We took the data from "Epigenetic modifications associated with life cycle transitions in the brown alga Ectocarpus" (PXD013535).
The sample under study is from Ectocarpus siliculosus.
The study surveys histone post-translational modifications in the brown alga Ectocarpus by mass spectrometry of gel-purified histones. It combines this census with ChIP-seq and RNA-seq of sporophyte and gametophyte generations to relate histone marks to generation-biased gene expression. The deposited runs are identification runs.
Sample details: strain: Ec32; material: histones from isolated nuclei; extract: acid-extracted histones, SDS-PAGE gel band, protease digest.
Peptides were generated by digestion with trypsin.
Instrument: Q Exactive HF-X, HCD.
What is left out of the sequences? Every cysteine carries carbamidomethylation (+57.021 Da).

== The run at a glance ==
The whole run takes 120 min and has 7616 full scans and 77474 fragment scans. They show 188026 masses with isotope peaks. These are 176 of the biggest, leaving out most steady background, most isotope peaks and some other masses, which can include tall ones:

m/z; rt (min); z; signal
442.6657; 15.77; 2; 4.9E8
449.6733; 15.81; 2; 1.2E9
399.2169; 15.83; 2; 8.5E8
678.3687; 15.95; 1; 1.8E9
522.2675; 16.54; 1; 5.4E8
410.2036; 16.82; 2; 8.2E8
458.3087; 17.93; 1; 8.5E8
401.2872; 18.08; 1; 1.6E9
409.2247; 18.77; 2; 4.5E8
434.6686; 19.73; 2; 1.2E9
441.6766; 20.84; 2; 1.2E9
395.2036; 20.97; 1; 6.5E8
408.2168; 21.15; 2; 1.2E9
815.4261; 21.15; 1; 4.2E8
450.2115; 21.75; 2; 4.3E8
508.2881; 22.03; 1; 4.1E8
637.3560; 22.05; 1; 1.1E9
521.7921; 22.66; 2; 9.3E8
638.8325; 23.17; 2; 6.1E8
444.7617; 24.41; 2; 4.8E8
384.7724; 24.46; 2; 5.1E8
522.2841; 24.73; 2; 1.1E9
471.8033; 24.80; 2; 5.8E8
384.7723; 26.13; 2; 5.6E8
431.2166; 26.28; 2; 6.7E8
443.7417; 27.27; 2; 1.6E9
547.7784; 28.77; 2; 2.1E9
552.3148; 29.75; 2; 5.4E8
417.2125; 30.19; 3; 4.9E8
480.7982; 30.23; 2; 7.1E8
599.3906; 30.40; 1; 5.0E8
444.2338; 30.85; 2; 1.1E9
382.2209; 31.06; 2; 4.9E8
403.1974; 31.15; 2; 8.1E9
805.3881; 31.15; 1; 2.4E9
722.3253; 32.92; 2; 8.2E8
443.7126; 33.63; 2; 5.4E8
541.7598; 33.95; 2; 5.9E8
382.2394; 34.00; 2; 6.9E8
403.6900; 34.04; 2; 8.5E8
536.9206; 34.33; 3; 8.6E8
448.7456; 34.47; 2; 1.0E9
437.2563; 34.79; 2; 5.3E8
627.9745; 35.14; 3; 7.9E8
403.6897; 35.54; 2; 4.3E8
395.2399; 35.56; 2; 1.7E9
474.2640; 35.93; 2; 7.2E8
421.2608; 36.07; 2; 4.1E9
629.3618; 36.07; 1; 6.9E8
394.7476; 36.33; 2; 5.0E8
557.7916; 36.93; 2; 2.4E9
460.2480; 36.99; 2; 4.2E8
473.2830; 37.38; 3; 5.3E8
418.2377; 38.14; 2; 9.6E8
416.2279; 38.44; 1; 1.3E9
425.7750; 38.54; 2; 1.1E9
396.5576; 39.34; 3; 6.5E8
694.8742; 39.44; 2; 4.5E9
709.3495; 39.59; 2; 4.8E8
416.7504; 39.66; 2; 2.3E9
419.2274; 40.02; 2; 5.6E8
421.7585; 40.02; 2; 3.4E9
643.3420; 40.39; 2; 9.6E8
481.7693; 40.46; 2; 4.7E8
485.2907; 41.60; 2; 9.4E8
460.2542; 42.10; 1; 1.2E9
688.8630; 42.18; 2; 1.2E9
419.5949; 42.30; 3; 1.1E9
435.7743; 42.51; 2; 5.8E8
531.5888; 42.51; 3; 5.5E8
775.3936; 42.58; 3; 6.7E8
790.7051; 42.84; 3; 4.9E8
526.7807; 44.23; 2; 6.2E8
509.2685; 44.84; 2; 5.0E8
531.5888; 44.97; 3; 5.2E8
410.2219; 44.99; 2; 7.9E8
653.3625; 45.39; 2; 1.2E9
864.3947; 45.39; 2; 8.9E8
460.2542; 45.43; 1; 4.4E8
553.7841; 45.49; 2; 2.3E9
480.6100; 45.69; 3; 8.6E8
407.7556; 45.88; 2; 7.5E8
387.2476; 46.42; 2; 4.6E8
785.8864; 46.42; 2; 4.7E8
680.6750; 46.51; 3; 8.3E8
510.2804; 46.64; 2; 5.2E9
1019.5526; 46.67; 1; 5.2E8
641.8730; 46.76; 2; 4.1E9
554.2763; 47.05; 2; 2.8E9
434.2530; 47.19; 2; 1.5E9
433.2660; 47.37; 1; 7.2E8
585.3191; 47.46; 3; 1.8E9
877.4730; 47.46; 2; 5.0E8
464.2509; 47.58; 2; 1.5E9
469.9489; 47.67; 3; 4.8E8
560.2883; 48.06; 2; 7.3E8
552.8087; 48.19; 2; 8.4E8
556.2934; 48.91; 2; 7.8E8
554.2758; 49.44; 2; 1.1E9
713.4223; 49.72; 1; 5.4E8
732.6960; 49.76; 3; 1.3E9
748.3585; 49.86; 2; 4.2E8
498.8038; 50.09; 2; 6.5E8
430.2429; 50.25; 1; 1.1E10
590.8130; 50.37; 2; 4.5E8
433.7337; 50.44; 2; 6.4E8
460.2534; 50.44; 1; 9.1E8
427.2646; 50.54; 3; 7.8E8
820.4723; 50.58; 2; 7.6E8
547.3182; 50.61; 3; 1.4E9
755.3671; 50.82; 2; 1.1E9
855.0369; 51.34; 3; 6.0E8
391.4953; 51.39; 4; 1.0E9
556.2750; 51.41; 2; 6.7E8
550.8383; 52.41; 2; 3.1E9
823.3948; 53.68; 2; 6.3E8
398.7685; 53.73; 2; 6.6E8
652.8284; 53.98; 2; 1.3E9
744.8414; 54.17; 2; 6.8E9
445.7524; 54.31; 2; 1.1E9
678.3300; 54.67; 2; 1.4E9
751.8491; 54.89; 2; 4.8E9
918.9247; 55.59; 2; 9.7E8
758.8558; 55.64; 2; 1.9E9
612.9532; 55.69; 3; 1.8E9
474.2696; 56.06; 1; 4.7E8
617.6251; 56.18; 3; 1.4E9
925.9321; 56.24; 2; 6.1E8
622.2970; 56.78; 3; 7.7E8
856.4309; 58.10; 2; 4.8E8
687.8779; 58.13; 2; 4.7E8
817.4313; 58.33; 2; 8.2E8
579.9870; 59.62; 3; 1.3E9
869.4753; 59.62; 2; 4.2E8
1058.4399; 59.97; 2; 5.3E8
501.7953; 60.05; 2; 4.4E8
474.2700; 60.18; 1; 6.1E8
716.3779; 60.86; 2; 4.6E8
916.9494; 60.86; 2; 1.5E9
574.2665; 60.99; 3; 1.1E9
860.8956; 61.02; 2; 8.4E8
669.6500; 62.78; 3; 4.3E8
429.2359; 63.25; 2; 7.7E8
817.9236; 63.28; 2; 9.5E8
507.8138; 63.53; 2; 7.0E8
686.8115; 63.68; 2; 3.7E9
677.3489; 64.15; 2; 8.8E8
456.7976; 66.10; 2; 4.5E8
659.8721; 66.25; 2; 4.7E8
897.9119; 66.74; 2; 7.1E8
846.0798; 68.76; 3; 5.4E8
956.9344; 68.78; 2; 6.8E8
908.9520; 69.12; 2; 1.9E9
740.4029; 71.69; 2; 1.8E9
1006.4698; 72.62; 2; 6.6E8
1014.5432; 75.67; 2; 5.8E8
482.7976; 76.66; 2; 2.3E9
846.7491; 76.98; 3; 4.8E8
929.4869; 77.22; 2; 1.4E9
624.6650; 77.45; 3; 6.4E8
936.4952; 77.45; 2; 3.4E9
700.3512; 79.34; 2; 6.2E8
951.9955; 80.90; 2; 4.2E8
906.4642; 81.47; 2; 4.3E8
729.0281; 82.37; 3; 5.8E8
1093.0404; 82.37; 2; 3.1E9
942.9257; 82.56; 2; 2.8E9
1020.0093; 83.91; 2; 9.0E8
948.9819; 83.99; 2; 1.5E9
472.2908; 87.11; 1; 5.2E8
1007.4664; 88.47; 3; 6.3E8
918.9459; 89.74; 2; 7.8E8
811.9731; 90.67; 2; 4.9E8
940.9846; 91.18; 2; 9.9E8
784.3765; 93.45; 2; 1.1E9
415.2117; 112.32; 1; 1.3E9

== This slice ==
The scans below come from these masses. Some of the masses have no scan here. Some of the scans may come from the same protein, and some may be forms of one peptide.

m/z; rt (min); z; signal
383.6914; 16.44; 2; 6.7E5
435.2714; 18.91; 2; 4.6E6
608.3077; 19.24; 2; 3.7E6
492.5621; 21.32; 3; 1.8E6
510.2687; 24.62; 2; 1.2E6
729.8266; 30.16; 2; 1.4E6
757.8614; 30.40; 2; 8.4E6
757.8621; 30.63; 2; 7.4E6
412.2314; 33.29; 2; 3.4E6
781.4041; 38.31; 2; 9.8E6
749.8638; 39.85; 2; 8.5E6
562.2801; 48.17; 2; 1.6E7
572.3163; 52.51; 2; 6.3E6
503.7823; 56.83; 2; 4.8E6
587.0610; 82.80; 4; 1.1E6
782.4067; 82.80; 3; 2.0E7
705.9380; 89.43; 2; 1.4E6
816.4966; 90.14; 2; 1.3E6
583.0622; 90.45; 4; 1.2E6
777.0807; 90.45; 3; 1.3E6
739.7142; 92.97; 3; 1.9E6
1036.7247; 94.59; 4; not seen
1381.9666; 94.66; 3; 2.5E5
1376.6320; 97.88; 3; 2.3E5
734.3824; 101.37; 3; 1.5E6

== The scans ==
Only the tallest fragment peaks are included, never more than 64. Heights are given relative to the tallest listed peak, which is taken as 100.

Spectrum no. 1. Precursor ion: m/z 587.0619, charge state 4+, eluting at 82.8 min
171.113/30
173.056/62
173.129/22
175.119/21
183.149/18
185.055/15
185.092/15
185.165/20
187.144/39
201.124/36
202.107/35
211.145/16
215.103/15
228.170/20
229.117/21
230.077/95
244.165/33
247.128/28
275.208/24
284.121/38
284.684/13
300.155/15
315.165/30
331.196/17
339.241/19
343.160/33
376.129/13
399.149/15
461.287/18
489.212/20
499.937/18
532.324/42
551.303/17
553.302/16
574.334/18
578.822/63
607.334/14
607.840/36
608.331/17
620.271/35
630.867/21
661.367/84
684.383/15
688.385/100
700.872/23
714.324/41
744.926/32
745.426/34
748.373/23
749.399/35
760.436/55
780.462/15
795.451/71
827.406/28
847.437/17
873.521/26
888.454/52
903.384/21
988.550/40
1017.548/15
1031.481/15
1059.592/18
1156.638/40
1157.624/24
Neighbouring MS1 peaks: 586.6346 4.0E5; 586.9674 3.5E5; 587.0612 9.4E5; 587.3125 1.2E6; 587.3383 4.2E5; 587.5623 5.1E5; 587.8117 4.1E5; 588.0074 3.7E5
Annotated peaks: {"230.077": "b3", "661.367": "y5", "578.822": "y10(2+)", "173.056": "b2", "760.436": "y6", "888.454": "y15(2+)", "532.324": "y4", "988.550": "y8", "1156.638": "y10", "620.271": "int. PLFM[+15.9949]D", "343.160": "b4", "315.165": "a4", "873.521": "y7", "275.208": "y2", "339.241": "int. KPL", "1059.592": "y9", "461.287": "y3", "553.302": "b6-NH3", "300.155": "int. ADL", "780.462": "b8", "399.149": "int. DPAD"}
Candidate: DGGLVKPLFM[+15.9949]DPADLVEAWKK
Assignment confidence: confident

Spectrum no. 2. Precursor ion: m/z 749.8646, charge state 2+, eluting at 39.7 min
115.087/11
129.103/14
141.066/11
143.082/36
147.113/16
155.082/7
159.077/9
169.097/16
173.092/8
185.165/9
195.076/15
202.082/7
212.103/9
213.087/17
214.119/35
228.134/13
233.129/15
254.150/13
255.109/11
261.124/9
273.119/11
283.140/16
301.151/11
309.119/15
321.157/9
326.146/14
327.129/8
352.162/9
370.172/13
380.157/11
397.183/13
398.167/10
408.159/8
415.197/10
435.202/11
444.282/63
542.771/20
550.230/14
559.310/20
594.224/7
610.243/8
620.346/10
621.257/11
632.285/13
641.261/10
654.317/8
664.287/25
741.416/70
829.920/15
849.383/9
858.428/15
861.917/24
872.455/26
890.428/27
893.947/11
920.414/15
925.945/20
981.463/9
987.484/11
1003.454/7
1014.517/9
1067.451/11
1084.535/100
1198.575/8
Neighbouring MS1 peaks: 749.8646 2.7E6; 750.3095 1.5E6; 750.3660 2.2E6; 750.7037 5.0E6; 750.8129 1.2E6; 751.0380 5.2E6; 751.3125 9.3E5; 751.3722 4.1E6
Annotated peaks: {"1084.535": "y10", "741.416": "y7", "444.282": "y4", "143.082": "b2", "214.119": "b3", "872.455": "y8", "542.771": "y10(2+)", "213.087": "int. PD", "169.097": "int. PA", "283.140": "b4-H2O", "147.113": "y1", "129.103": "y1-H2O", "370.172": "int. ASNP", "397.183": "b5-H2O", "273.119": "int. ASN", "987.484": "y9", "255.109": "int. ASN-H2O", "115.087": "a2", "141.066": "int. AS-H2O", "301.151": "b4", "641.261": "int. PDMPAE", "398.167": "b5-NH3", "415.197": "b5", "159.077": "int. AS", "212.103": "int. NP", "1198.575": "y11", "327.129": "int. NPD", "610.243": "b7-NH3", "202.082": "int. SN"}
Candidate: AAASNPDMPAEPTVK
Assignment confidence: confident

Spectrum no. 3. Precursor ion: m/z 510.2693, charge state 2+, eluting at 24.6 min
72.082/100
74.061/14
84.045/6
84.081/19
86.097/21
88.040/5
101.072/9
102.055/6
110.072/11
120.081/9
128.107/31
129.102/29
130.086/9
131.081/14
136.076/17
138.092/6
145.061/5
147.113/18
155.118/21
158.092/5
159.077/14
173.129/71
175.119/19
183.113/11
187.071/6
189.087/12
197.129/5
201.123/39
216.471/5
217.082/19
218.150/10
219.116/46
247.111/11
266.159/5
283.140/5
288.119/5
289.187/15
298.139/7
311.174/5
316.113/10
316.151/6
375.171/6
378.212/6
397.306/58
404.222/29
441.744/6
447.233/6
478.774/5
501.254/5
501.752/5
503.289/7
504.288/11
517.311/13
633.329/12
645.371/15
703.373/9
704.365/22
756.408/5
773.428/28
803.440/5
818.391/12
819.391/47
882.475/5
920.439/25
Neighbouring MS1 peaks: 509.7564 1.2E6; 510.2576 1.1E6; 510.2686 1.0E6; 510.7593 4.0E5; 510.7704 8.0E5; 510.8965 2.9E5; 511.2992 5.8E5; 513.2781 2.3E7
Annotated peaks: {"72.082": "immonium V", "219.116": "a2", "404.222": "y4", "773.428": "y7", "86.097": "immonium L/I", "175.119": "y1", "645.371": "y6", "74.061": "immonium T", "517.311": "y5", "247.111": "b2", "183.113": "b2-CH4SO", "101.072": "immonium Q", "378.212": "y7-H2O(2+)", "375.171": "b3", "84.045": "immonium Q-NH3", "756.408": "y7-NH3", "311.174": "b3-CH4SO", "501.752": "prec-NH3(2+)", "158.092": "y1-NH3"}
Candidate: M[+15.9949]VQQLGTAR
Assignment confidence: confident

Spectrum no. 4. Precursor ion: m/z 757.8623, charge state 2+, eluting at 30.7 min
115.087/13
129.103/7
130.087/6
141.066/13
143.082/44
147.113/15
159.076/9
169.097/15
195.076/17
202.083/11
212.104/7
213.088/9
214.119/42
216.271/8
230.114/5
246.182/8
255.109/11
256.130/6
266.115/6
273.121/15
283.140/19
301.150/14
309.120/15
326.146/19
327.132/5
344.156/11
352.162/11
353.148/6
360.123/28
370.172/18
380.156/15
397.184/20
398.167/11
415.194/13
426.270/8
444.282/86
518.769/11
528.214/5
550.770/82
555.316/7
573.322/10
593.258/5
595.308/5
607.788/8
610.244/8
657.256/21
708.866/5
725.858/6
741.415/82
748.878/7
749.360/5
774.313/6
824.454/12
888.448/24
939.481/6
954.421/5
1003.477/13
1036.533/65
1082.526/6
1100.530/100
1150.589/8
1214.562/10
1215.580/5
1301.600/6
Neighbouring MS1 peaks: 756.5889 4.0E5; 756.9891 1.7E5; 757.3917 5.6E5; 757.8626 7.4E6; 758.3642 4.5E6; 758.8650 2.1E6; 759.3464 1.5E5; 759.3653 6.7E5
Relative to scan 2, this peptide measures about 16.00 Da heavier. Shared peaks include that scan's b2, b3, b4, b5, y1, y4 and y7. Shifted by that mass, divided by the ion's charge: that scan's y8 to 888.448, y9 to 1003.477, y10 to 1100.530, y10(2+) to 550.770.
Annotated peaks: {"1100.530": "y10", "444.282": "y4", "550.770": "y10(2+)", "741.415": "y7", "1036.533": "y10-CH4SO", "143.082": "b2", "214.119": "b3", "360.123": "int. PDM[+15.9949]", "888.448": "y8", "657.256": "int. PDM[+15.9949]PAE", "397.184": "b5-H2O", "283.140": "b4-H2O", "370.172": "int. ASNP", "169.097": "int. PA", "147.113": "y1", "273.121": "int. ASN", "301.150": "b4", "141.066": "int. AS-H2O", "415.194": "b5", "115.087": "a2", "1003.477": "y9", "824.454": "y8-CH4SO", "518.769": "y10-CH4SO(2+)", "255.109": "int. ASN-H2O", "398.167": "b5-NH3", "202.083": "int. SN", "344.156": "int. AASN", "573.322": "y5", "159.076": "int. AS", "213.088": "int. PD", "607.788": "y11(2+)", "610.244": "b7-NH3", "426.270": "y4-H2O", "246.182": "y2", "129.103": "y1-H2O", "212.104": "int. NP", "555.316": "y5-H2O", "774.313": "b8", "939.481": "y9-CH4SO", "1082.526": "y10-H2O", "130.087": "y1-NH3", "1301.600": "y12", "725.858": "prec-CH4SO(2+)", "595.308": "int. PAEPTV", "327.132": "int. NPD", "528.214": "int. PDM[+15.9949]PA", "230.114": "int. AAS"}
Candidate: AAASNPDM[+15.9949]PAEPTVK
Assignment confidence: confident

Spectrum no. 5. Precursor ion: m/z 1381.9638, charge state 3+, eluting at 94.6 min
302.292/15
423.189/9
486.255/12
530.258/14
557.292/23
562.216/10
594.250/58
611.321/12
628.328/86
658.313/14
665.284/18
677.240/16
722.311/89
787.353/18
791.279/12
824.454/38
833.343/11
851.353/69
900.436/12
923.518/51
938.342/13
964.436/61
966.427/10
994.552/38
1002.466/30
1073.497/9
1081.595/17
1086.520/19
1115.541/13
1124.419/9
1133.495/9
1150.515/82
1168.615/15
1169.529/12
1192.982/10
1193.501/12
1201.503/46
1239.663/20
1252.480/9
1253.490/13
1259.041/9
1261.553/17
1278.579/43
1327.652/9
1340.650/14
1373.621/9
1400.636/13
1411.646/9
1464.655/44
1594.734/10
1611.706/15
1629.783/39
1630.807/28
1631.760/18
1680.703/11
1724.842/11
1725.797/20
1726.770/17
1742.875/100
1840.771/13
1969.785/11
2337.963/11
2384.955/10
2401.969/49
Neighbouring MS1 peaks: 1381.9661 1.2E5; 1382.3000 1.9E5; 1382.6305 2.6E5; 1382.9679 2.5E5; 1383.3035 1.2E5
Annotated peaks: {"1742.875": "b18", "722.311": "y7", "628.328": "b6", "1150.515": "y10", "851.353": "y8", "964.436": "y9", "594.250": "y5", "923.518": "b9", "2401.969": "y20", "1201.503": "y20(2+)", "1464.655": "y12", "1278.579": "y11", "1629.783": "b17", "824.454": "b8", "994.552": "b10", "557.292": "b5", "1239.663": "b13", "1086.520": "y10-CH4SO", "665.284": "y6", "787.353": "y8-CH4SO", "1081.595": "b11", "1261.553": "y11-NH3", "677.240": "int. PDGYED", "1168.615": "b12", "1611.706": "y13", "530.258": "y5-CH4SO", "658.313": "y7-CH4SO", "1840.771": "y15", "900.436": "y9-CH4SO", "486.255": "b4", "611.321": "b13-H2O(2+)", "1724.842": "b18-H2O", "833.343": "y8-H2O", "562.216": "int. PDGYE", "1192.982": "y20-NH3(2+)", "2384.955": "y20-NH3", "1133.495": "y10-NH3", "423.189": "y3"}
Candidate: KEEVAAPVVASSATSSDIPDGYEDNFWQWLEGAGNM[+15.9949]EK
Assignment confidence: confident

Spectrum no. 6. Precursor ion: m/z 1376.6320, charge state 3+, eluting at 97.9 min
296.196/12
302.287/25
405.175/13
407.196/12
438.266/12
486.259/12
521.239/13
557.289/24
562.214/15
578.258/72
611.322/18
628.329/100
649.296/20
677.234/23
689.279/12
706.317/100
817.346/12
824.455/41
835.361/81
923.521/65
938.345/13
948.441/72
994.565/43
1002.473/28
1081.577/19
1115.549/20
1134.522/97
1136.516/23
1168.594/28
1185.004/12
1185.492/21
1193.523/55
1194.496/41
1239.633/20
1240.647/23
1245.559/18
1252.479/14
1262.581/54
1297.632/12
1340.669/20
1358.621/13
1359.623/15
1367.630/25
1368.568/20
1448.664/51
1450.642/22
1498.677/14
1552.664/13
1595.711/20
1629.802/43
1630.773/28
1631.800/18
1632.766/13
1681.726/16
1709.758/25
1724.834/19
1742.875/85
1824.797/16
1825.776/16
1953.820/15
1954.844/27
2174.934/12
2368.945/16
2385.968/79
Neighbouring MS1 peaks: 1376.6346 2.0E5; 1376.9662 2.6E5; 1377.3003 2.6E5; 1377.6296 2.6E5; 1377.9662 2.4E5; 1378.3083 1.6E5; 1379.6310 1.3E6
Compared with scan 5, the neutral mass is about 16.00 Da lighter. Shared peaks include scan 5's b5, b6, b8, b9, b10, b11, b17 and b18. Moved by the same mass: scan 5's y3 to 407.196, y5 to 578.258, y6 to 649.296, y7 to 706.317, y8 to 835.361.
Annotated peaks: {"628.329": "b6", "706.317": "y7", "1134.522": "y10", "1742.875": "b18", "835.361": "y8", "2385.968": "y20", "948.441": "y9", "578.258": "y5", "923.521": "b9", "1193.523": "y20(2+)", "1262.581": "y11", "1448.664": "y12", "1629.802": "b17", "994.565": "b10", "824.455": "b8", "1709.758": "y14", "557.289": "b5", "1240.647": "b13 M+1", "1239.633": "b13", "649.296": "y6", "1595.711": "y13", "1081.577": "b11", "1245.559": "y11-NH3", "611.322": "b13-H2O(2+)", "1824.797": "y15", "2368.945": "y20-NH3", "1953.820": "y16", "562.214": "int. PDGYE", "521.239": "y4", "296.196": "int. PVV", "817.346": "y8-H2O", "407.196": "y3", "486.259": "b4", "689.279": "y7-NH3", "1185.004": "y20-NH3(2+)"}
Candidate: KEEVAAPVVASSATSSDIPDGYEDNFWQWLEGAGNMEK
Assignment confidence: confident

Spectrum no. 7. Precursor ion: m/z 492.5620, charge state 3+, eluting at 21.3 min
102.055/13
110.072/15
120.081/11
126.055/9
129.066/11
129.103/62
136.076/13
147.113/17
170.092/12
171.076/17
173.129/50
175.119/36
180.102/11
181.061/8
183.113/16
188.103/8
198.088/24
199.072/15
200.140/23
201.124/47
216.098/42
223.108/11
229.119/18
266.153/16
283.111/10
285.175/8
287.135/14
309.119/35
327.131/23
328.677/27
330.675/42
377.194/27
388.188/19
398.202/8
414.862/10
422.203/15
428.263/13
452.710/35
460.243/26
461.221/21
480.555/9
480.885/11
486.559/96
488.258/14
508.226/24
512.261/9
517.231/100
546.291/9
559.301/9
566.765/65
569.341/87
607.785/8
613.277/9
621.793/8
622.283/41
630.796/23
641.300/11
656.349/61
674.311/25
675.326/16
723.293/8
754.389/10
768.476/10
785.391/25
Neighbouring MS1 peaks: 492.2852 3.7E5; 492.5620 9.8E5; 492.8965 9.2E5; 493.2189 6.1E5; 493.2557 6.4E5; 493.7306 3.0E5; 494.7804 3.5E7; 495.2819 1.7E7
Annotated peaks: {"517.231": "y8(2+)", "486.559": "prec-H2O(3+)", "566.765": "y9(2+)", "201.124": "int. VE-CO", "330.675": "y5(2+)", "216.098": "b2", "622.283": "y10-NH3(2+)", "175.119": "y1", "452.710": "y7(2+)", "674.311": "y11(2+)", "508.226": "y8-H2O(2+)", "198.088": "b2-H2O", "630.796": "y10(2+)", "327.131": "b3-NH3", "388.188": "y6(2+)", "229.119": "int. VE", "266.153": "y4(2+)", "199.072": "b2-NH3", "102.055": "immonium E", "621.793": "y10-H2O(2+)", "188.103": "a2"}
Candidate: QSQVEEDEERAR
Assignment confidence: confident

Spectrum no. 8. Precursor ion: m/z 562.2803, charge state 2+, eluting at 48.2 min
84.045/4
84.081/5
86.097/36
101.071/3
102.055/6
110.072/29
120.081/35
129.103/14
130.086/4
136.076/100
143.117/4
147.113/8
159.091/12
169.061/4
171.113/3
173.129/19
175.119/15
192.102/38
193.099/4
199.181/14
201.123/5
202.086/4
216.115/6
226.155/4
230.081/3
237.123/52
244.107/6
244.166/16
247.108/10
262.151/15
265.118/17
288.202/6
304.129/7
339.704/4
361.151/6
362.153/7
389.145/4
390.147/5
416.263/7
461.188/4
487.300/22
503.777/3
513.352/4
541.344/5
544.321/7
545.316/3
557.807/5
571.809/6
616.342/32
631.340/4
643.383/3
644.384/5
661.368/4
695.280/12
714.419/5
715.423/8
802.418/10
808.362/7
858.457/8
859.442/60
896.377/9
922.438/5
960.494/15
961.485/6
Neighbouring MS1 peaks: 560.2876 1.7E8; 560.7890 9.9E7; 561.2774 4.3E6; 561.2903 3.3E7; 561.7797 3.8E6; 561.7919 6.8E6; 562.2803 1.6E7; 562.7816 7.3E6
Annotated peaks: {"136.076": "immonium Y", "859.442": "y7", "237.123": "a2", "86.097": "immonium L/I", "616.342": "y5", "487.300": "y4", "265.118": "b2", "960.494": "y8", "175.119": "y1", "159.091": "immonium W", "247.108": "b2-H2O", "802.418": "y6", "416.263": "y3", "304.129": "b3-H2O", "216.115": "int. GW-CO", "244.107": "int. GW", "102.055": "immonium E", "288.202": "y2", "84.045": "immonium E-H2O", "101.071": "immonium Q"}
Candidate: YTGWEAQIR
Assignment confidence: confident

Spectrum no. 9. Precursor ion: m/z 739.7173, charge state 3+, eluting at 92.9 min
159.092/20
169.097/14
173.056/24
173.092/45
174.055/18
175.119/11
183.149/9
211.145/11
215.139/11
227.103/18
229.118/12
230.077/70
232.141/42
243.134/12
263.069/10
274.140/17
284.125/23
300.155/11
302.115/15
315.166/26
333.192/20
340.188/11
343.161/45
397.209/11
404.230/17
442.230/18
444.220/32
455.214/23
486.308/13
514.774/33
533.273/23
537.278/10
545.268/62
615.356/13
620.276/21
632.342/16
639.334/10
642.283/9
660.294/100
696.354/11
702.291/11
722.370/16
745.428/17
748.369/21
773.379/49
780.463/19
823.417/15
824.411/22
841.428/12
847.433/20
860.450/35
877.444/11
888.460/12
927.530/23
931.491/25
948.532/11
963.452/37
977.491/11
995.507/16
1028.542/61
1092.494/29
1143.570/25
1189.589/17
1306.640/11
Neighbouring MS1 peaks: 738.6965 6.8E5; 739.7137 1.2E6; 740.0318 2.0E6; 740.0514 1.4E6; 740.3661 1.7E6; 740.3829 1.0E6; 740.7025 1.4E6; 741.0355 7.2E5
Against scan 1, the neutral mass is about 128.09 Da lighter. Shared peaks include that scan's b2, b3, b4 and b8. Shifted by that mass: scan 1's y3 to 333.192 (y2 here), y4 to 404.230 (y3 here), y5 to 533.273 (y4 here), y6 to 632.342 (y5 here), y7 to 745.428 (y6 here).
Annotated peaks: {"230.077": "b3", "1028.542": "y9", "343.161": "b4", "860.450": "y7", "514.774": "y9(2+)", "315.166": "a4", "931.491": "y8", "1143.570": "y10", "173.056": "b2", "927.530": "b9", "284.125": "int. DPA", "533.273": "y4", "824.411": "y14(2+)", "620.276": "int. PLFM[+15.9949]D", "159.092": "immonium W", "333.192": "y2", "780.463": "b8", "442.230": "b5", "745.428": "y6", "1189.589": "b11", "404.230": "y3", "632.342": "y5", "486.308": "int. KPLF", "888.460": "y15(2+)", "397.209": "int. PADL", "300.155": "int. ADL"}
Candidate: DGGLVKPLFM[+15.9949]DPADLVEAWK
Assignment confidence: confident

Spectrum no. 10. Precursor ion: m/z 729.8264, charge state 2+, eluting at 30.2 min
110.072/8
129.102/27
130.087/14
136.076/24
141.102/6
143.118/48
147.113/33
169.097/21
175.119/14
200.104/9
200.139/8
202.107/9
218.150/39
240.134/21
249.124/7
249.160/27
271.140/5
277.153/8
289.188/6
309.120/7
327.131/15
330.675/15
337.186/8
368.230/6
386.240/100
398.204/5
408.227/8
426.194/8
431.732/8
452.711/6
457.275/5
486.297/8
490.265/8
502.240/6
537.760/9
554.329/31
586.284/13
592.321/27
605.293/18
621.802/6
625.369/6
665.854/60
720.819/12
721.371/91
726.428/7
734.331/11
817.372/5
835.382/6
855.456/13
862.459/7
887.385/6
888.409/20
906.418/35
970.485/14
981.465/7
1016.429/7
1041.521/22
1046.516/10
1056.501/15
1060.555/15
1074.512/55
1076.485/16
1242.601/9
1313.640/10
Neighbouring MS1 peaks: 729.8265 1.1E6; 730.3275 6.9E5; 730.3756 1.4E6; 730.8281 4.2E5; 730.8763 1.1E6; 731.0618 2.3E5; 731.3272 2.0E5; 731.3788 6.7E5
Annotated peaks: {"327.131": "b3", "175.119": "y1", "720.819": "prec-H2O(2+)", "426.194": "b4", "309.120": "b3-H2O", "1016.429": "y8-NH3", "887.385": "y7-NH3", "452.711": "y7(2+)", "398.204": "a4"}
Candidate: [-17.0265]-QSQVEEDEERAR
Assignment confidence: fairly confident

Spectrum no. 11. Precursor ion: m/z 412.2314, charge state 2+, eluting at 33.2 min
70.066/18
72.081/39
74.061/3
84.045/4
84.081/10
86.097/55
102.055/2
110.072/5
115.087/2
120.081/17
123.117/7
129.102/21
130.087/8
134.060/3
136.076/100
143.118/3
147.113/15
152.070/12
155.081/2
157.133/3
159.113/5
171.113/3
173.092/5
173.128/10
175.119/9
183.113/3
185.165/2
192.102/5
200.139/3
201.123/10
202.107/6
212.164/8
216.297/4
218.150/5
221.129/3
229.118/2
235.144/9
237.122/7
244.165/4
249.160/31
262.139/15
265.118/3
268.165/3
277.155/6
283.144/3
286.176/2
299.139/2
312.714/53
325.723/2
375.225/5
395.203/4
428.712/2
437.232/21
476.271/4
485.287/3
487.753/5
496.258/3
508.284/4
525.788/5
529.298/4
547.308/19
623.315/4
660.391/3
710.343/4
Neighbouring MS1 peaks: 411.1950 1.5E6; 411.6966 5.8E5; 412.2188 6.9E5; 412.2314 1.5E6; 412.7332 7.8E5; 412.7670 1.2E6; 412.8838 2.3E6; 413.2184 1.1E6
Annotated peaks: {"136.076": "immonium Y", "86.097": "immonium L/I", "249.160": "a2", "129.102": "y1-H2O", "547.308": "y5", "147.113": "y1", "262.139": "y2", "201.123": "int. ID-CO", "84.081": "immonium K-NH3", "130.087": "y1-NH3", "277.155": "b2", "173.092": "int. AT", "375.225": "y3", "529.298": "y5-H2O", "476.271": "y4", "660.391": "y6", "74.061": "immonium T", "268.165": "int. LAT-H2O", "229.118": "int. ID", "286.176": "int. LAT", "155.081": "int. AT-H2O"}
Candidate: YLATIDK
Assignment confidence: confident

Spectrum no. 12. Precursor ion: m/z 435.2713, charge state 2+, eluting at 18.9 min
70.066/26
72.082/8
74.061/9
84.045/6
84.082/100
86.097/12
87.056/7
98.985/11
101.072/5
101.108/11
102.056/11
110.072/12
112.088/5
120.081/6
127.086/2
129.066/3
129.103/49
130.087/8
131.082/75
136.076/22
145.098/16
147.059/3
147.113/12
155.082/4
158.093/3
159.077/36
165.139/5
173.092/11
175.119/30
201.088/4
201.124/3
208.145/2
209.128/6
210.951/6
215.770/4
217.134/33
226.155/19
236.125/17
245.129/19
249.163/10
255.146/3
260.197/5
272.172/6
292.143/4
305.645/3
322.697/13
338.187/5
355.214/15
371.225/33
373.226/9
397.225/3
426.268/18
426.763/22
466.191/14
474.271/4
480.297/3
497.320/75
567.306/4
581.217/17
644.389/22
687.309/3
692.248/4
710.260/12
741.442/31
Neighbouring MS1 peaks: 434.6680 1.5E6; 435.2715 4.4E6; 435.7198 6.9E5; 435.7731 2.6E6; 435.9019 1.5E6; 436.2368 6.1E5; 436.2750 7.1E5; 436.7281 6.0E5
Annotated peaks: {"84.082": "immonium K-NH3", "497.320": "y4", "371.225": "y6(2+)", "741.442": "y6", "175.119": "y1", "70.066": "immonium P", "426.763": "prec-NH3(2+)", "644.389": "y5", "226.155": "b2", "426.268": "prec-H2O(2+)", "355.214": "b3-H2O", "322.697": "y5(2+)", "101.108": "a1", "249.163": "y4(2+)", "373.226": "b3", "272.172": "y2", "209.128": "b2-NH3", "120.081": "immonium F", "112.088": "immonium R-NH3", "255.146": "y2-NH3", "158.093": "y1-NH3", "480.297": "y4-NH3", "208.145": "b2-H2O"}
Candidate: KPFPKPR
Assignment confidence: confident

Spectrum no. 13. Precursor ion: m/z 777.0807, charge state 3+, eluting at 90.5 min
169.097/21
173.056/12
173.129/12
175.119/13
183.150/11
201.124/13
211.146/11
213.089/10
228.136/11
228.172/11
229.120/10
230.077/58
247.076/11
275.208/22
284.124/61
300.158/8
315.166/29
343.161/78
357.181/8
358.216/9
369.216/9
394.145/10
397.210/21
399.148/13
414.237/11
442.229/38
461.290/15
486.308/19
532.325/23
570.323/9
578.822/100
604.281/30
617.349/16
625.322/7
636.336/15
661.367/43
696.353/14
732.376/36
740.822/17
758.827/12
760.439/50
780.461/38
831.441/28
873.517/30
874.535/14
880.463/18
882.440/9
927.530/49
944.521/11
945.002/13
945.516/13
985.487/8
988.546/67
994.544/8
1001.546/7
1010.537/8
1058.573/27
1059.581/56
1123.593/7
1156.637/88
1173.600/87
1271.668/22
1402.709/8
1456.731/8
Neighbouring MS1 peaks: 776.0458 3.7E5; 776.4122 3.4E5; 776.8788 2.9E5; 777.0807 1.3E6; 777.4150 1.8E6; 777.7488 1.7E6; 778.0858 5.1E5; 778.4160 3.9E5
Relative to scan 1, this peptide measures about 16.00 Da lighter. The peaks in common include scan 1's y4, y5, y6, y7, y8, y9, y10 and y10(2+). Moved by the same mass, divided by the ion's charge: scan 1's y15(2+) to 880.463.
Annotated peaks: {"578.822": "y10(2+)", "1156.637": "y10", "1173.600": "b11", "343.161": "b4", "988.546": "y8", "284.124": "int. DPA", "230.077": "b3", "1059.581": "y9", "760.439": "y6", "927.530": "b9", "661.367": "y5", "780.461": "b8", "442.229": "b5", "604.281": "int. PLFMD", "873.517": "y7", "315.166": "a4", "1058.573": "b10", "532.325": "y4", "1271.668": "y11", "275.208": "y2", "397.210": "int. PADL", "169.097": "int. PA", "486.308": "int. KPLF", "880.463": "y15(2+)", "461.290": "y3", "636.336": "y11(2+)", "399.148": "int. DPAD", "201.124": "int. DL-CO", "173.056": "b2", "183.150": "int. PL-CO", "414.237": "a5", "228.136": "int. GGL", "228.172": "int. VK", "247.076": "int. MD", "211.146": "int. PL", "213.089": "int. DP", "394.145": "int. FMD", "229.120": "int. DL", "358.216": "int. PLF", "570.323": "b6", "300.158": "int. ADL", "1402.709": "y12", "625.322": "int. PADLVE"}
Candidate: DGGLVKPLFMDPADLVEAWKK
Assignment confidence: confident

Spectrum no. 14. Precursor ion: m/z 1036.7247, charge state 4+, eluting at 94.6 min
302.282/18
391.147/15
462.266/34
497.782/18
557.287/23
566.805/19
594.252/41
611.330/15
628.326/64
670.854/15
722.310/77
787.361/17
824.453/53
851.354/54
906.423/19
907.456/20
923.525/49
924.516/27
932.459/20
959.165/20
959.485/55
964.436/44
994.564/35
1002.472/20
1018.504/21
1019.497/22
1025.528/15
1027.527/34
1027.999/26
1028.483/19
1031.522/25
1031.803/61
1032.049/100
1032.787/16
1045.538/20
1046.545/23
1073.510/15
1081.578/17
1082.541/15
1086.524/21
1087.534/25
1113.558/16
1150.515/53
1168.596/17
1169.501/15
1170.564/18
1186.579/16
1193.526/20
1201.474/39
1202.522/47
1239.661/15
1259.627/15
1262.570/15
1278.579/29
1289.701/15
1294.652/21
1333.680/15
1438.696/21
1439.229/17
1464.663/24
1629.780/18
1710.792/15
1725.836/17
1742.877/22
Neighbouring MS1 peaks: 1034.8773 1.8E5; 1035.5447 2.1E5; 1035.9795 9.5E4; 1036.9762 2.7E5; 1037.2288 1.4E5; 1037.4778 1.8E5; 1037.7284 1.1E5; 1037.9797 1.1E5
The same neutral mass as scan 5, at another charge and at about the same time. Recurring here: scan 5's b18, y5, y7, y8, y9, y10, y11 and y12.
Annotated peaks: {"722.310": "y7", "628.326": "b6", "851.354": "y8", "1150.515": "y10", "824.453": "b8", "923.525": "b9", "964.436": "y9", "594.252": "y5", "994.564": "b10", "462.266": "b9(2+)", "1278.579": "y11", "1087.534": "y10-CH4SO M+1", "1464.663": "y12", "557.287": "b5", "1742.877": "b18", "1086.524": "y10-CH4SO", "1629.780": "b17", "497.782": "b10(2+)", "1081.578": "b11", "787.361": "y8-CH4SO", "1725.836": "b18-NH3", "670.854": "b14(2+)", "611.330": "b13-H2O(2+)", "1239.661": "b13", "391.147": "int. TSSD"}
Candidate: KEEVAAPVVASSATSSDIPDGYEDNFWQWLEGAGNM[+15.9949]EK
Assignment confidence: fairly confident

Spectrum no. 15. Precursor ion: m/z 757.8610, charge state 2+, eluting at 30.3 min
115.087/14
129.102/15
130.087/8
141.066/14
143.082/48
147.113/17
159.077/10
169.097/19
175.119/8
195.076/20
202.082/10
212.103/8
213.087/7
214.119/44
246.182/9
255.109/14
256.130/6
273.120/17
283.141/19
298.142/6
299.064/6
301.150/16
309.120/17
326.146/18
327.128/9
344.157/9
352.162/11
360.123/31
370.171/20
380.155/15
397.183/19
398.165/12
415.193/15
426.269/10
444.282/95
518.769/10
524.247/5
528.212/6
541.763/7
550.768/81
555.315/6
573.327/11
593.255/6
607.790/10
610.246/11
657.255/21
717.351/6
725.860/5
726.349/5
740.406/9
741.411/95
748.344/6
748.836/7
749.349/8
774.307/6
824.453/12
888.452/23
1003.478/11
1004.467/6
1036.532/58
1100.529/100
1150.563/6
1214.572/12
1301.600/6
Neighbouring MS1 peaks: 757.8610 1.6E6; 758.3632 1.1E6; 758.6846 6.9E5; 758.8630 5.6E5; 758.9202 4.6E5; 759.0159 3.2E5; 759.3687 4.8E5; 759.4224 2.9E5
Same precursor as scan 4 and at about the same time. Shared peaks include that scan's y5, y7, y8, y9, y10, y10(2+), y11(2+) and y12.
Annotated peaks: {"1100.529": "y10", "444.282": "y4", "741.411": "y7", "550.768": "y10(2+)", "1036.532": "y10-CH4SO", "143.082": "b2", "214.119": "b3", "360.123": "int. PDM[+15.9949]", "888.452": "y8", "657.255": "int. PDM[+15.9949]PAE", "370.171": "int. ASNP", "397.183": "b5-H2O", "283.141": "b4-H2O", "169.097": "int. PA", "147.113": "y1", "273.120": "int. ASN", "301.150": "b4", "415.193": "b5", "129.102": "y1-H2O", "141.066": "int. AS-H2O", "255.109": "int. ASN-H2O", "115.087": "a2", "398.165": "b5-NH3", "1214.572": "y11", "824.453": "y8-CH4SO", "610.246": "b7-NH3", "1003.478": "y9", "573.327": "y5", "159.077": "int. AS", "426.269": "y4-H2O", "202.082": "int. SN", "518.769": "y10-CH4SO(2+)", "607.790": "y11(2+)", "344.157": "int. AASN", "246.182": "y2", "327.128": "int. NPD", "212.103": "int. NP", "749.349": "prec-NH3(2+)", "130.087": "y1-NH3", "541.763": "y10-H2O(2+)", "213.087": "int. PD", "528.212": "int. PDM[+15.9949]PA", "1301.600": "y12", "774.307": "b8", "555.315": "y5-H2O", "298.142": "int. PAE", "725.860": "prec-CH4SO(2+)"}
Candidate: AAASNPDM[+15.9949]PAEPTVK
Assignment confidence: confident

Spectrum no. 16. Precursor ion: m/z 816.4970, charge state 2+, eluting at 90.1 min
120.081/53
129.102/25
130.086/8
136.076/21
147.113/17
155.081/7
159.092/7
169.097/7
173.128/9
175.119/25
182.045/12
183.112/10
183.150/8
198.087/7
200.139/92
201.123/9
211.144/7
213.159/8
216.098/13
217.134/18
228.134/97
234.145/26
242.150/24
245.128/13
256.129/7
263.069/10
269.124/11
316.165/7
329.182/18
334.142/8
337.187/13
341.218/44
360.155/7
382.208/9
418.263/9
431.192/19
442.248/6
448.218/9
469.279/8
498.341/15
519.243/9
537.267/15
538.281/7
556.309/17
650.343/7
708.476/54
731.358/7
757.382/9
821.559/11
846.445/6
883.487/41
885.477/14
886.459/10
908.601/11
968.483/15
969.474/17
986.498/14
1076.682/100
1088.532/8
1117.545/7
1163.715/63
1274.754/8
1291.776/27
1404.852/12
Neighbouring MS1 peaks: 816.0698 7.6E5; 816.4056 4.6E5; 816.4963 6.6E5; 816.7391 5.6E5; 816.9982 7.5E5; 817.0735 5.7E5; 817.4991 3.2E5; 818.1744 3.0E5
Annotated peaks: {"1076.682": "y10", "228.134": "b2", "200.139": "a2", "1163.715": "y11", "708.476": "y6", "341.218": "b3", "1291.776": "y12", "175.119": "y1", "242.150": "int. LQ", "329.182": "int. LQS", "556.309": "b5", "498.341": "y4", "216.098": "int. QS", "1404.852": "y13", "821.559": "y7", "908.601": "y8", "183.112": "int. SL-H2O", "173.128": "int. SL-CO", "201.123": "int. SL", "469.279": "b4", "1274.754": "y12-NH3", "183.150": "int. LP-CO", "169.097": "int. PA", "211.144": "int. LP", "256.129": "int. SPA", "198.087": "int. QS-H2O"}
Candidate: NILQSPASLPLPILR
Assignment confidence: confident

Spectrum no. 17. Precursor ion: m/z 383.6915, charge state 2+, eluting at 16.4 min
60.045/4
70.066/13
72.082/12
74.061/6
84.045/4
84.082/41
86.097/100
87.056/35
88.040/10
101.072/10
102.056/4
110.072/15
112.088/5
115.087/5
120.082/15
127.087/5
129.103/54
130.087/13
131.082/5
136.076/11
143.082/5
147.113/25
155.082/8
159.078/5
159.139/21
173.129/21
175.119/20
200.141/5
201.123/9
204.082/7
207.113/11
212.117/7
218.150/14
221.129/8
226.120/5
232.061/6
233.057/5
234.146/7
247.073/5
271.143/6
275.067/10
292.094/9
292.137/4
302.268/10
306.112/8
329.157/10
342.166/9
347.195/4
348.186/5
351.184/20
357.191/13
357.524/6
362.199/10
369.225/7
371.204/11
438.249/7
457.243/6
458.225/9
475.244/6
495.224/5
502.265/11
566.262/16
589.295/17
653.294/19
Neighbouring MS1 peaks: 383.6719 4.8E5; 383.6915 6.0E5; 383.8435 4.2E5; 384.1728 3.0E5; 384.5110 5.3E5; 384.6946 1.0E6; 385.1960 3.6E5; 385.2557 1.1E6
Annotated peaks: {"86.097": "immonium L/I", "129.103": "y1-H2O", "84.082": "immonium K-NH3", "87.056": "immonium N", "147.113": "y1", "173.129": "a2", "653.294": "y6", "589.295": "y6-CH4SO", "566.262": "y5", "130.087": "y1-NH3", "502.265": "y5-CH4SO", "201.123": "b2", "306.112": "int. SAM[+15.9949]", "234.146": "y2", "348.186": "y3", "495.224": "y4", "60.045": "immonium S"}
Candidate: LSAM[+15.9949]NSK
Assignment confidence: confident

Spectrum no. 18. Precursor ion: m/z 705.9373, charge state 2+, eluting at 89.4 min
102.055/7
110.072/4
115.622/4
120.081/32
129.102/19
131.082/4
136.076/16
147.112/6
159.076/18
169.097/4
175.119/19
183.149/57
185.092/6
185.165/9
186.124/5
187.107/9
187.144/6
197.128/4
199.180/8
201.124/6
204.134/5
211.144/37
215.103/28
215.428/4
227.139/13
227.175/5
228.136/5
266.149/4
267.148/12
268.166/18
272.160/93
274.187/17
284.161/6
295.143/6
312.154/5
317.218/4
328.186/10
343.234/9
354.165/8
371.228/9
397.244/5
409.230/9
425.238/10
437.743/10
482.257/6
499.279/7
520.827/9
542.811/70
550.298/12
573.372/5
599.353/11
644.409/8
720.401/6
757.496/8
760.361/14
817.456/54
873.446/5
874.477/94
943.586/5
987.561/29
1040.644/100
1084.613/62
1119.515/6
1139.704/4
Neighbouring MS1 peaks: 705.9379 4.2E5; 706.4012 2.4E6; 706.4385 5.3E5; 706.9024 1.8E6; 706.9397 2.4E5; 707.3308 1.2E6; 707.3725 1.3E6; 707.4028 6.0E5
Annotated peaks: {"1040.644": "y10", "272.160": "b3", "175.119": "y1", "159.076": "b2", "520.827": "y10(2+)", "371.228": "b4", "343.234": "a4", "644.409": "y6", "757.496": "y7", "284.161": "int. VPS", "573.372": "y5", "943.586": "y9", "397.244": "int. LVPS", "131.082": "a2", "266.149": "int. VPS-H2O", "1139.704": "y11"}
Candidate: SALVPSVLALTLAR
Assignment confidence: confident
Probably co-isolated: VDLPLGPGLFEVR/2 at m/z 706.40, with b2 215.103, y2 274.187, b3 328.186, b4 425.238, y4 550.298, y6 720.401, y7 817.456, y8 874.477, y9 987.561, y10 1084.613

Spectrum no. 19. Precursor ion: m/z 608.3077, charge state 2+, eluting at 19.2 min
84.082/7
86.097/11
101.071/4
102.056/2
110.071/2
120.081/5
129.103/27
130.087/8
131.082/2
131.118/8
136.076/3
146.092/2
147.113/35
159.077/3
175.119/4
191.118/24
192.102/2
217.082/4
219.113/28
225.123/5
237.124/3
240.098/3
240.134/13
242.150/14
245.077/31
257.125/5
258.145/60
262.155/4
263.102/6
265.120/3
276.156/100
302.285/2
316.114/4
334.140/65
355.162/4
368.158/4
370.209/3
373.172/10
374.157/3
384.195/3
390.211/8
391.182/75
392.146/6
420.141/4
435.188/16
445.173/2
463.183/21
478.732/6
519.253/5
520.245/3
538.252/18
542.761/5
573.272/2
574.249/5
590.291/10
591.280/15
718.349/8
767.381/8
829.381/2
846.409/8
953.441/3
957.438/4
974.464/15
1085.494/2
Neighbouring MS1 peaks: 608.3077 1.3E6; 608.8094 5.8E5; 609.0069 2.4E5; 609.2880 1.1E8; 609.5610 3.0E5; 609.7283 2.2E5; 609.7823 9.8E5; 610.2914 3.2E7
Annotated peaks: {"974.464": "y9", "242.150": "b2", "86.097": "immonium L/I", "590.291": "y6", "390.211": "y4", "718.349": "y7", "846.409": "y8", "478.732": "y9-H2O(2+)", "519.253": "y5", "225.123": "b2-NH3", "542.761": "y10-H2O(2+)", "957.438": "y9-NH3", "175.119": "y1", "101.071": "immonium Q", "262.155": "y2", "370.209": "b3", "102.056": "immonium E", "1085.494": "y10-NH3", "829.381": "y8-NH3"}
Candidate: LQQQQAEGASR
Assignment confidence: fairly confident

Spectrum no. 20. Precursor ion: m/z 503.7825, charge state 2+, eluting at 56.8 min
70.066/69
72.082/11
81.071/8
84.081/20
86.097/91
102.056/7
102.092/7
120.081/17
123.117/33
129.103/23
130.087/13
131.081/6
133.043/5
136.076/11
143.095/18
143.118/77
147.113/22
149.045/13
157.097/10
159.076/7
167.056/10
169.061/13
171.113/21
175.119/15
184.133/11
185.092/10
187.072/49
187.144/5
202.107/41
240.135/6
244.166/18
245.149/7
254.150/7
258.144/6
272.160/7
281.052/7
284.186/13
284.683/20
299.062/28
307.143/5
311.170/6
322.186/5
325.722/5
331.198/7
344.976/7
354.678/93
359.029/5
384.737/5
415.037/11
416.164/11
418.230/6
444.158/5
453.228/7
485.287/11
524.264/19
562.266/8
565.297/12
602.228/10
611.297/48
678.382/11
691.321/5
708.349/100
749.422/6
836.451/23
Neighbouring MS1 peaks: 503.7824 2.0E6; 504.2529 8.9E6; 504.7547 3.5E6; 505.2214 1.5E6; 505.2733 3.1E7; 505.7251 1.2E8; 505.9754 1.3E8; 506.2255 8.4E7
Annotated peaks: {"86.097": "immonium L/I", "143.118": "a2", "70.066": "immonium P", "129.103": "y1-H2O", "836.451": "y8", "147.113": "y1", "171.113": "b2", "84.081": "immonium K-NH3", "244.166": "y2", "120.081": "immonium F", "130.087": "y1-NH3", "565.297": "y5", "678.382": "y6", "254.150": "int. ISA-H2O", "272.160": "int. ISA", "331.198": "y3", "749.422": "y7", "311.170": "b4-H2O", "258.144": "b3", "418.230": "y4", "240.135": "b3-H2O"}
Candidate: GISALFSSPK
Assignment confidence: confident
Probably co-isolated: EGLPSAMFR/2 at m/z 504.25, with y1 175.119, b2 187.072, y2 322.186, y3 453.228, y4 524.264, y5 611.297, y6 708.349

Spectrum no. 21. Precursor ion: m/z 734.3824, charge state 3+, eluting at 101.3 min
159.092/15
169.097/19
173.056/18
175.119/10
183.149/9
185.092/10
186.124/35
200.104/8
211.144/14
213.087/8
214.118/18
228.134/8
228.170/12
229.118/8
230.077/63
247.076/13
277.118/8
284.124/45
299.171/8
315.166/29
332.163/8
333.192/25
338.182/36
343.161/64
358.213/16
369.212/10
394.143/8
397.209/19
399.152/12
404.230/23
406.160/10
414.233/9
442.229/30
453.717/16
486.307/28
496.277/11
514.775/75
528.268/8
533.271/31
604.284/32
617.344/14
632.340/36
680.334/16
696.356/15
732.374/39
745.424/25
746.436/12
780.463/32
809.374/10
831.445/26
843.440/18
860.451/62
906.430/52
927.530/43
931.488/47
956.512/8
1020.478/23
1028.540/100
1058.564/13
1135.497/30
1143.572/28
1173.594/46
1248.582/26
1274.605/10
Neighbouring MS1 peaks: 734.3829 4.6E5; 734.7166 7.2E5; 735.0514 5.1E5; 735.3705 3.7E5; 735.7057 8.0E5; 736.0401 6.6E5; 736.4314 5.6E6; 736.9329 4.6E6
Against scan 9, the neutral mass is about 16.00 Da lighter. Shared peaks include that scan's y4, y5, y6, y7, y8, y9, y9(2+) and y10. Moved by the same mass: that scan's b11 to 1173.594.
Annotated peaks: {"1028.540": "y9", "514.775": "y9(2+)", "343.161": "b4", "230.077": "b3", "860.451": "y7", "931.488": "y8", "1173.594": "b11", "284.124": "int. DPA", "927.530": "b9", "632.340": "y5", "780.463": "b8", "604.284": "int. PLFMD", "533.271": "y4", "442.229": "b5", "315.166": "a4", "486.307": "int. KPLF", "1143.572": "y10", "333.192": "y2", "745.424": "y6", "404.230": "y3", "169.097": "int. PA", "397.209": "int. PADL", "173.056": "b2", "358.213": "int. PLF", "159.092": "immonium W", "211.144": "int. PL", "247.076": "int. MD", "1058.564": "b10", "399.152": "int. DPAD", "228.170": "int. VK", "496.277": "int. PADLV", "185.092": "int. DP-CO", "1274.605": "y11", "183.149": "int. PL-CO", "414.233": "a5", "213.087": "int. DP", "394.143": "int. FMD", "229.118": "int. DL", "228.134": "int. GGL"}
Candidate: DGGLVKPLFMDPADLVEAWK
Assignment confidence: confident
Probably co-isolated: NVAQVLM[+15.9949]AIIDNPENLDYR/3 at m/z 735.37, with y1 175.119, b2 214.118, y2 338.182, y5 680.334, y6 809.374, b8 843.440, y7 906.430, y8 1020.478, y9 1135.497, y10 1248.582

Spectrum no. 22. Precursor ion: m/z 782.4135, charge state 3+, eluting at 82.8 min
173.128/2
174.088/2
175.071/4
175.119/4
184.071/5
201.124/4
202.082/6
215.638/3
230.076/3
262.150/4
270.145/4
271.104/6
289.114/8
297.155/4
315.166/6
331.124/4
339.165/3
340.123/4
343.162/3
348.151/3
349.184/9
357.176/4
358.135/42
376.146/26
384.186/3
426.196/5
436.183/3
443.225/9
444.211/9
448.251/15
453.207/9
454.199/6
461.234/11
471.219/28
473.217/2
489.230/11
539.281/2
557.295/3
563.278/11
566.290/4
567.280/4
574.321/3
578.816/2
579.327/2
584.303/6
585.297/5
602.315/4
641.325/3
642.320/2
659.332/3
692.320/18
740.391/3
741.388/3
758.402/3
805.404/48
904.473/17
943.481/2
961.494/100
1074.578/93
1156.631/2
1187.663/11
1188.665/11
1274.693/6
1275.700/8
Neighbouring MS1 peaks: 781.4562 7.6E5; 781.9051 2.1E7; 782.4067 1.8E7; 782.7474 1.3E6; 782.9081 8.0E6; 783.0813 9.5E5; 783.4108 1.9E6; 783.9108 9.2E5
Same neutral mass as scan 1, at another charge and at about the same time. Shared peaks include scan 1's b3, b4, y10 and y10(2+).
Annotated peaks: {"1074.578": "b10", "315.166": "a4", "202.082": "a3", "230.076": "b3", "343.162": "b4", "1156.631": "y10", "943.481": "y16-H2O(2+)", "578.816": "y10(2+)"}
Candidate: DGGLVKPLFM[+15.9949]DPADLVEAWKK
Assignment confidence: tentative

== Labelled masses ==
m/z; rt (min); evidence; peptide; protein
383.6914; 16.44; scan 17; LSAM[+15.9949]NSK; SNR18
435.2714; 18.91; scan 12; KPFPKPR; Tic22-like (D7FZH1)
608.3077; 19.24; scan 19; LQQQQAEGASR; SNR18
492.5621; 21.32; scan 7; QSQVEEDEERAR; SNR18
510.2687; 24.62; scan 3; M[+15.9949]VQQLGTAR; SNR18
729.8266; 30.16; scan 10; [-17.0265]-QSQVEEDEERAR; SNR18
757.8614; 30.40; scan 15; AAASNPDM[+15.9949]PAEPTVK; Tic22-like (D7FZH1)
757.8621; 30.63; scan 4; AAASNPDM[+15.9949]PAEPTVK; Tic22-like (D7FZH1)
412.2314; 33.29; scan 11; YLATIDK; Uncharacterized protein (D8LBJ5)
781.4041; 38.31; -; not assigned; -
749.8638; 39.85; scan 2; AAASNPDMPAEPTVK; Tic22-like (D7FZH1)
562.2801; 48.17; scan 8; YTGWEAQIR; Uncharacterized protein (D8LBJ5)
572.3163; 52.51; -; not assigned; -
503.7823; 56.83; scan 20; GISALFSSPK; Uncharacterized protein (D8LBJ5)
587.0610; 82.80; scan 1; DGGLVKPLFM[+15.9949]DPADLVEAWKK; Tic22-like (D7FZH1)
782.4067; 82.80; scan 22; DGGLVKPLFM[+15.9949]DPADLVEAWKK (uncertain); Tic22-like (D7FZH1), if the peptide is right
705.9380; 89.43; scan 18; SALVPSVLALTLAR; Uncharacterized protein (D8LNC6)
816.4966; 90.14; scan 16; NILQSPASLPLPILR; Uncharacterized protein (D8LNC6)
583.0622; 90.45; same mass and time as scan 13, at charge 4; DGGLVKPLFMDPADLVEAWKK; Tic22-like (D7FZH1)
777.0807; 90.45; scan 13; DGGLVKPLFMDPADLVEAWKK; Tic22-like (D7FZH1)
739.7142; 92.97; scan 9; DGGLVKPLFM[+15.9949]DPADLVEAWK; Tic22-like (D7FZH1)
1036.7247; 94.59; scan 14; KEEVAAPVVASSATSSDIPDGYEDNFWQWLEGAGNM[+15.9949]EK; Uncharacterized protein (D8LBJ5)
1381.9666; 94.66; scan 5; KEEVAAPVVASSATSSDIPDGYEDNFWQWLEGAGNM[+15.9949]EK; Uncharacterized protein (D8LBJ5)
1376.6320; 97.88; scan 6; KEEVAAPVVASSATSSDIPDGYEDNFWQWLEGAGNMEK; Uncharacterized protein (D8LBJ5)
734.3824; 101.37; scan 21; DGGLVKPLFMDPADLVEAWK; Tic22-like (D7FZH1)

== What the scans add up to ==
- Scans 1, 2, 4, 9, 12, 13, 15 and 21: 4 peptides of Tic22-like (Esi_0371_0006, D7FZH1). These scans cover residues 301-336 and 376-382 of its 389 residues. Scan 22 may belong here too.
- Scans 3, 7, 10, 17 and 19: 4 peptides of Soluble NSF Attachment Protein (SNAP) Receptor (SNARE) (SNR18, D7FPU1). These scans cover residues 13-21, 50-60, 66-72 and 103-114 of its 219 residues.
- Scans 5, 6, 8, 11, 14 and 20: 4 peptides of Uncharacterized protein (Esi_0000_0489, D8LBJ5). These scans cover residues 32-40 and 66-120 of its 122 residues.
- Scans 16 and 18: 2 peptides of Uncharacterized protein (Esi_0044_0056, D8LNC6). These scans cover residues 675-688 and 719-733 of its 816 residues.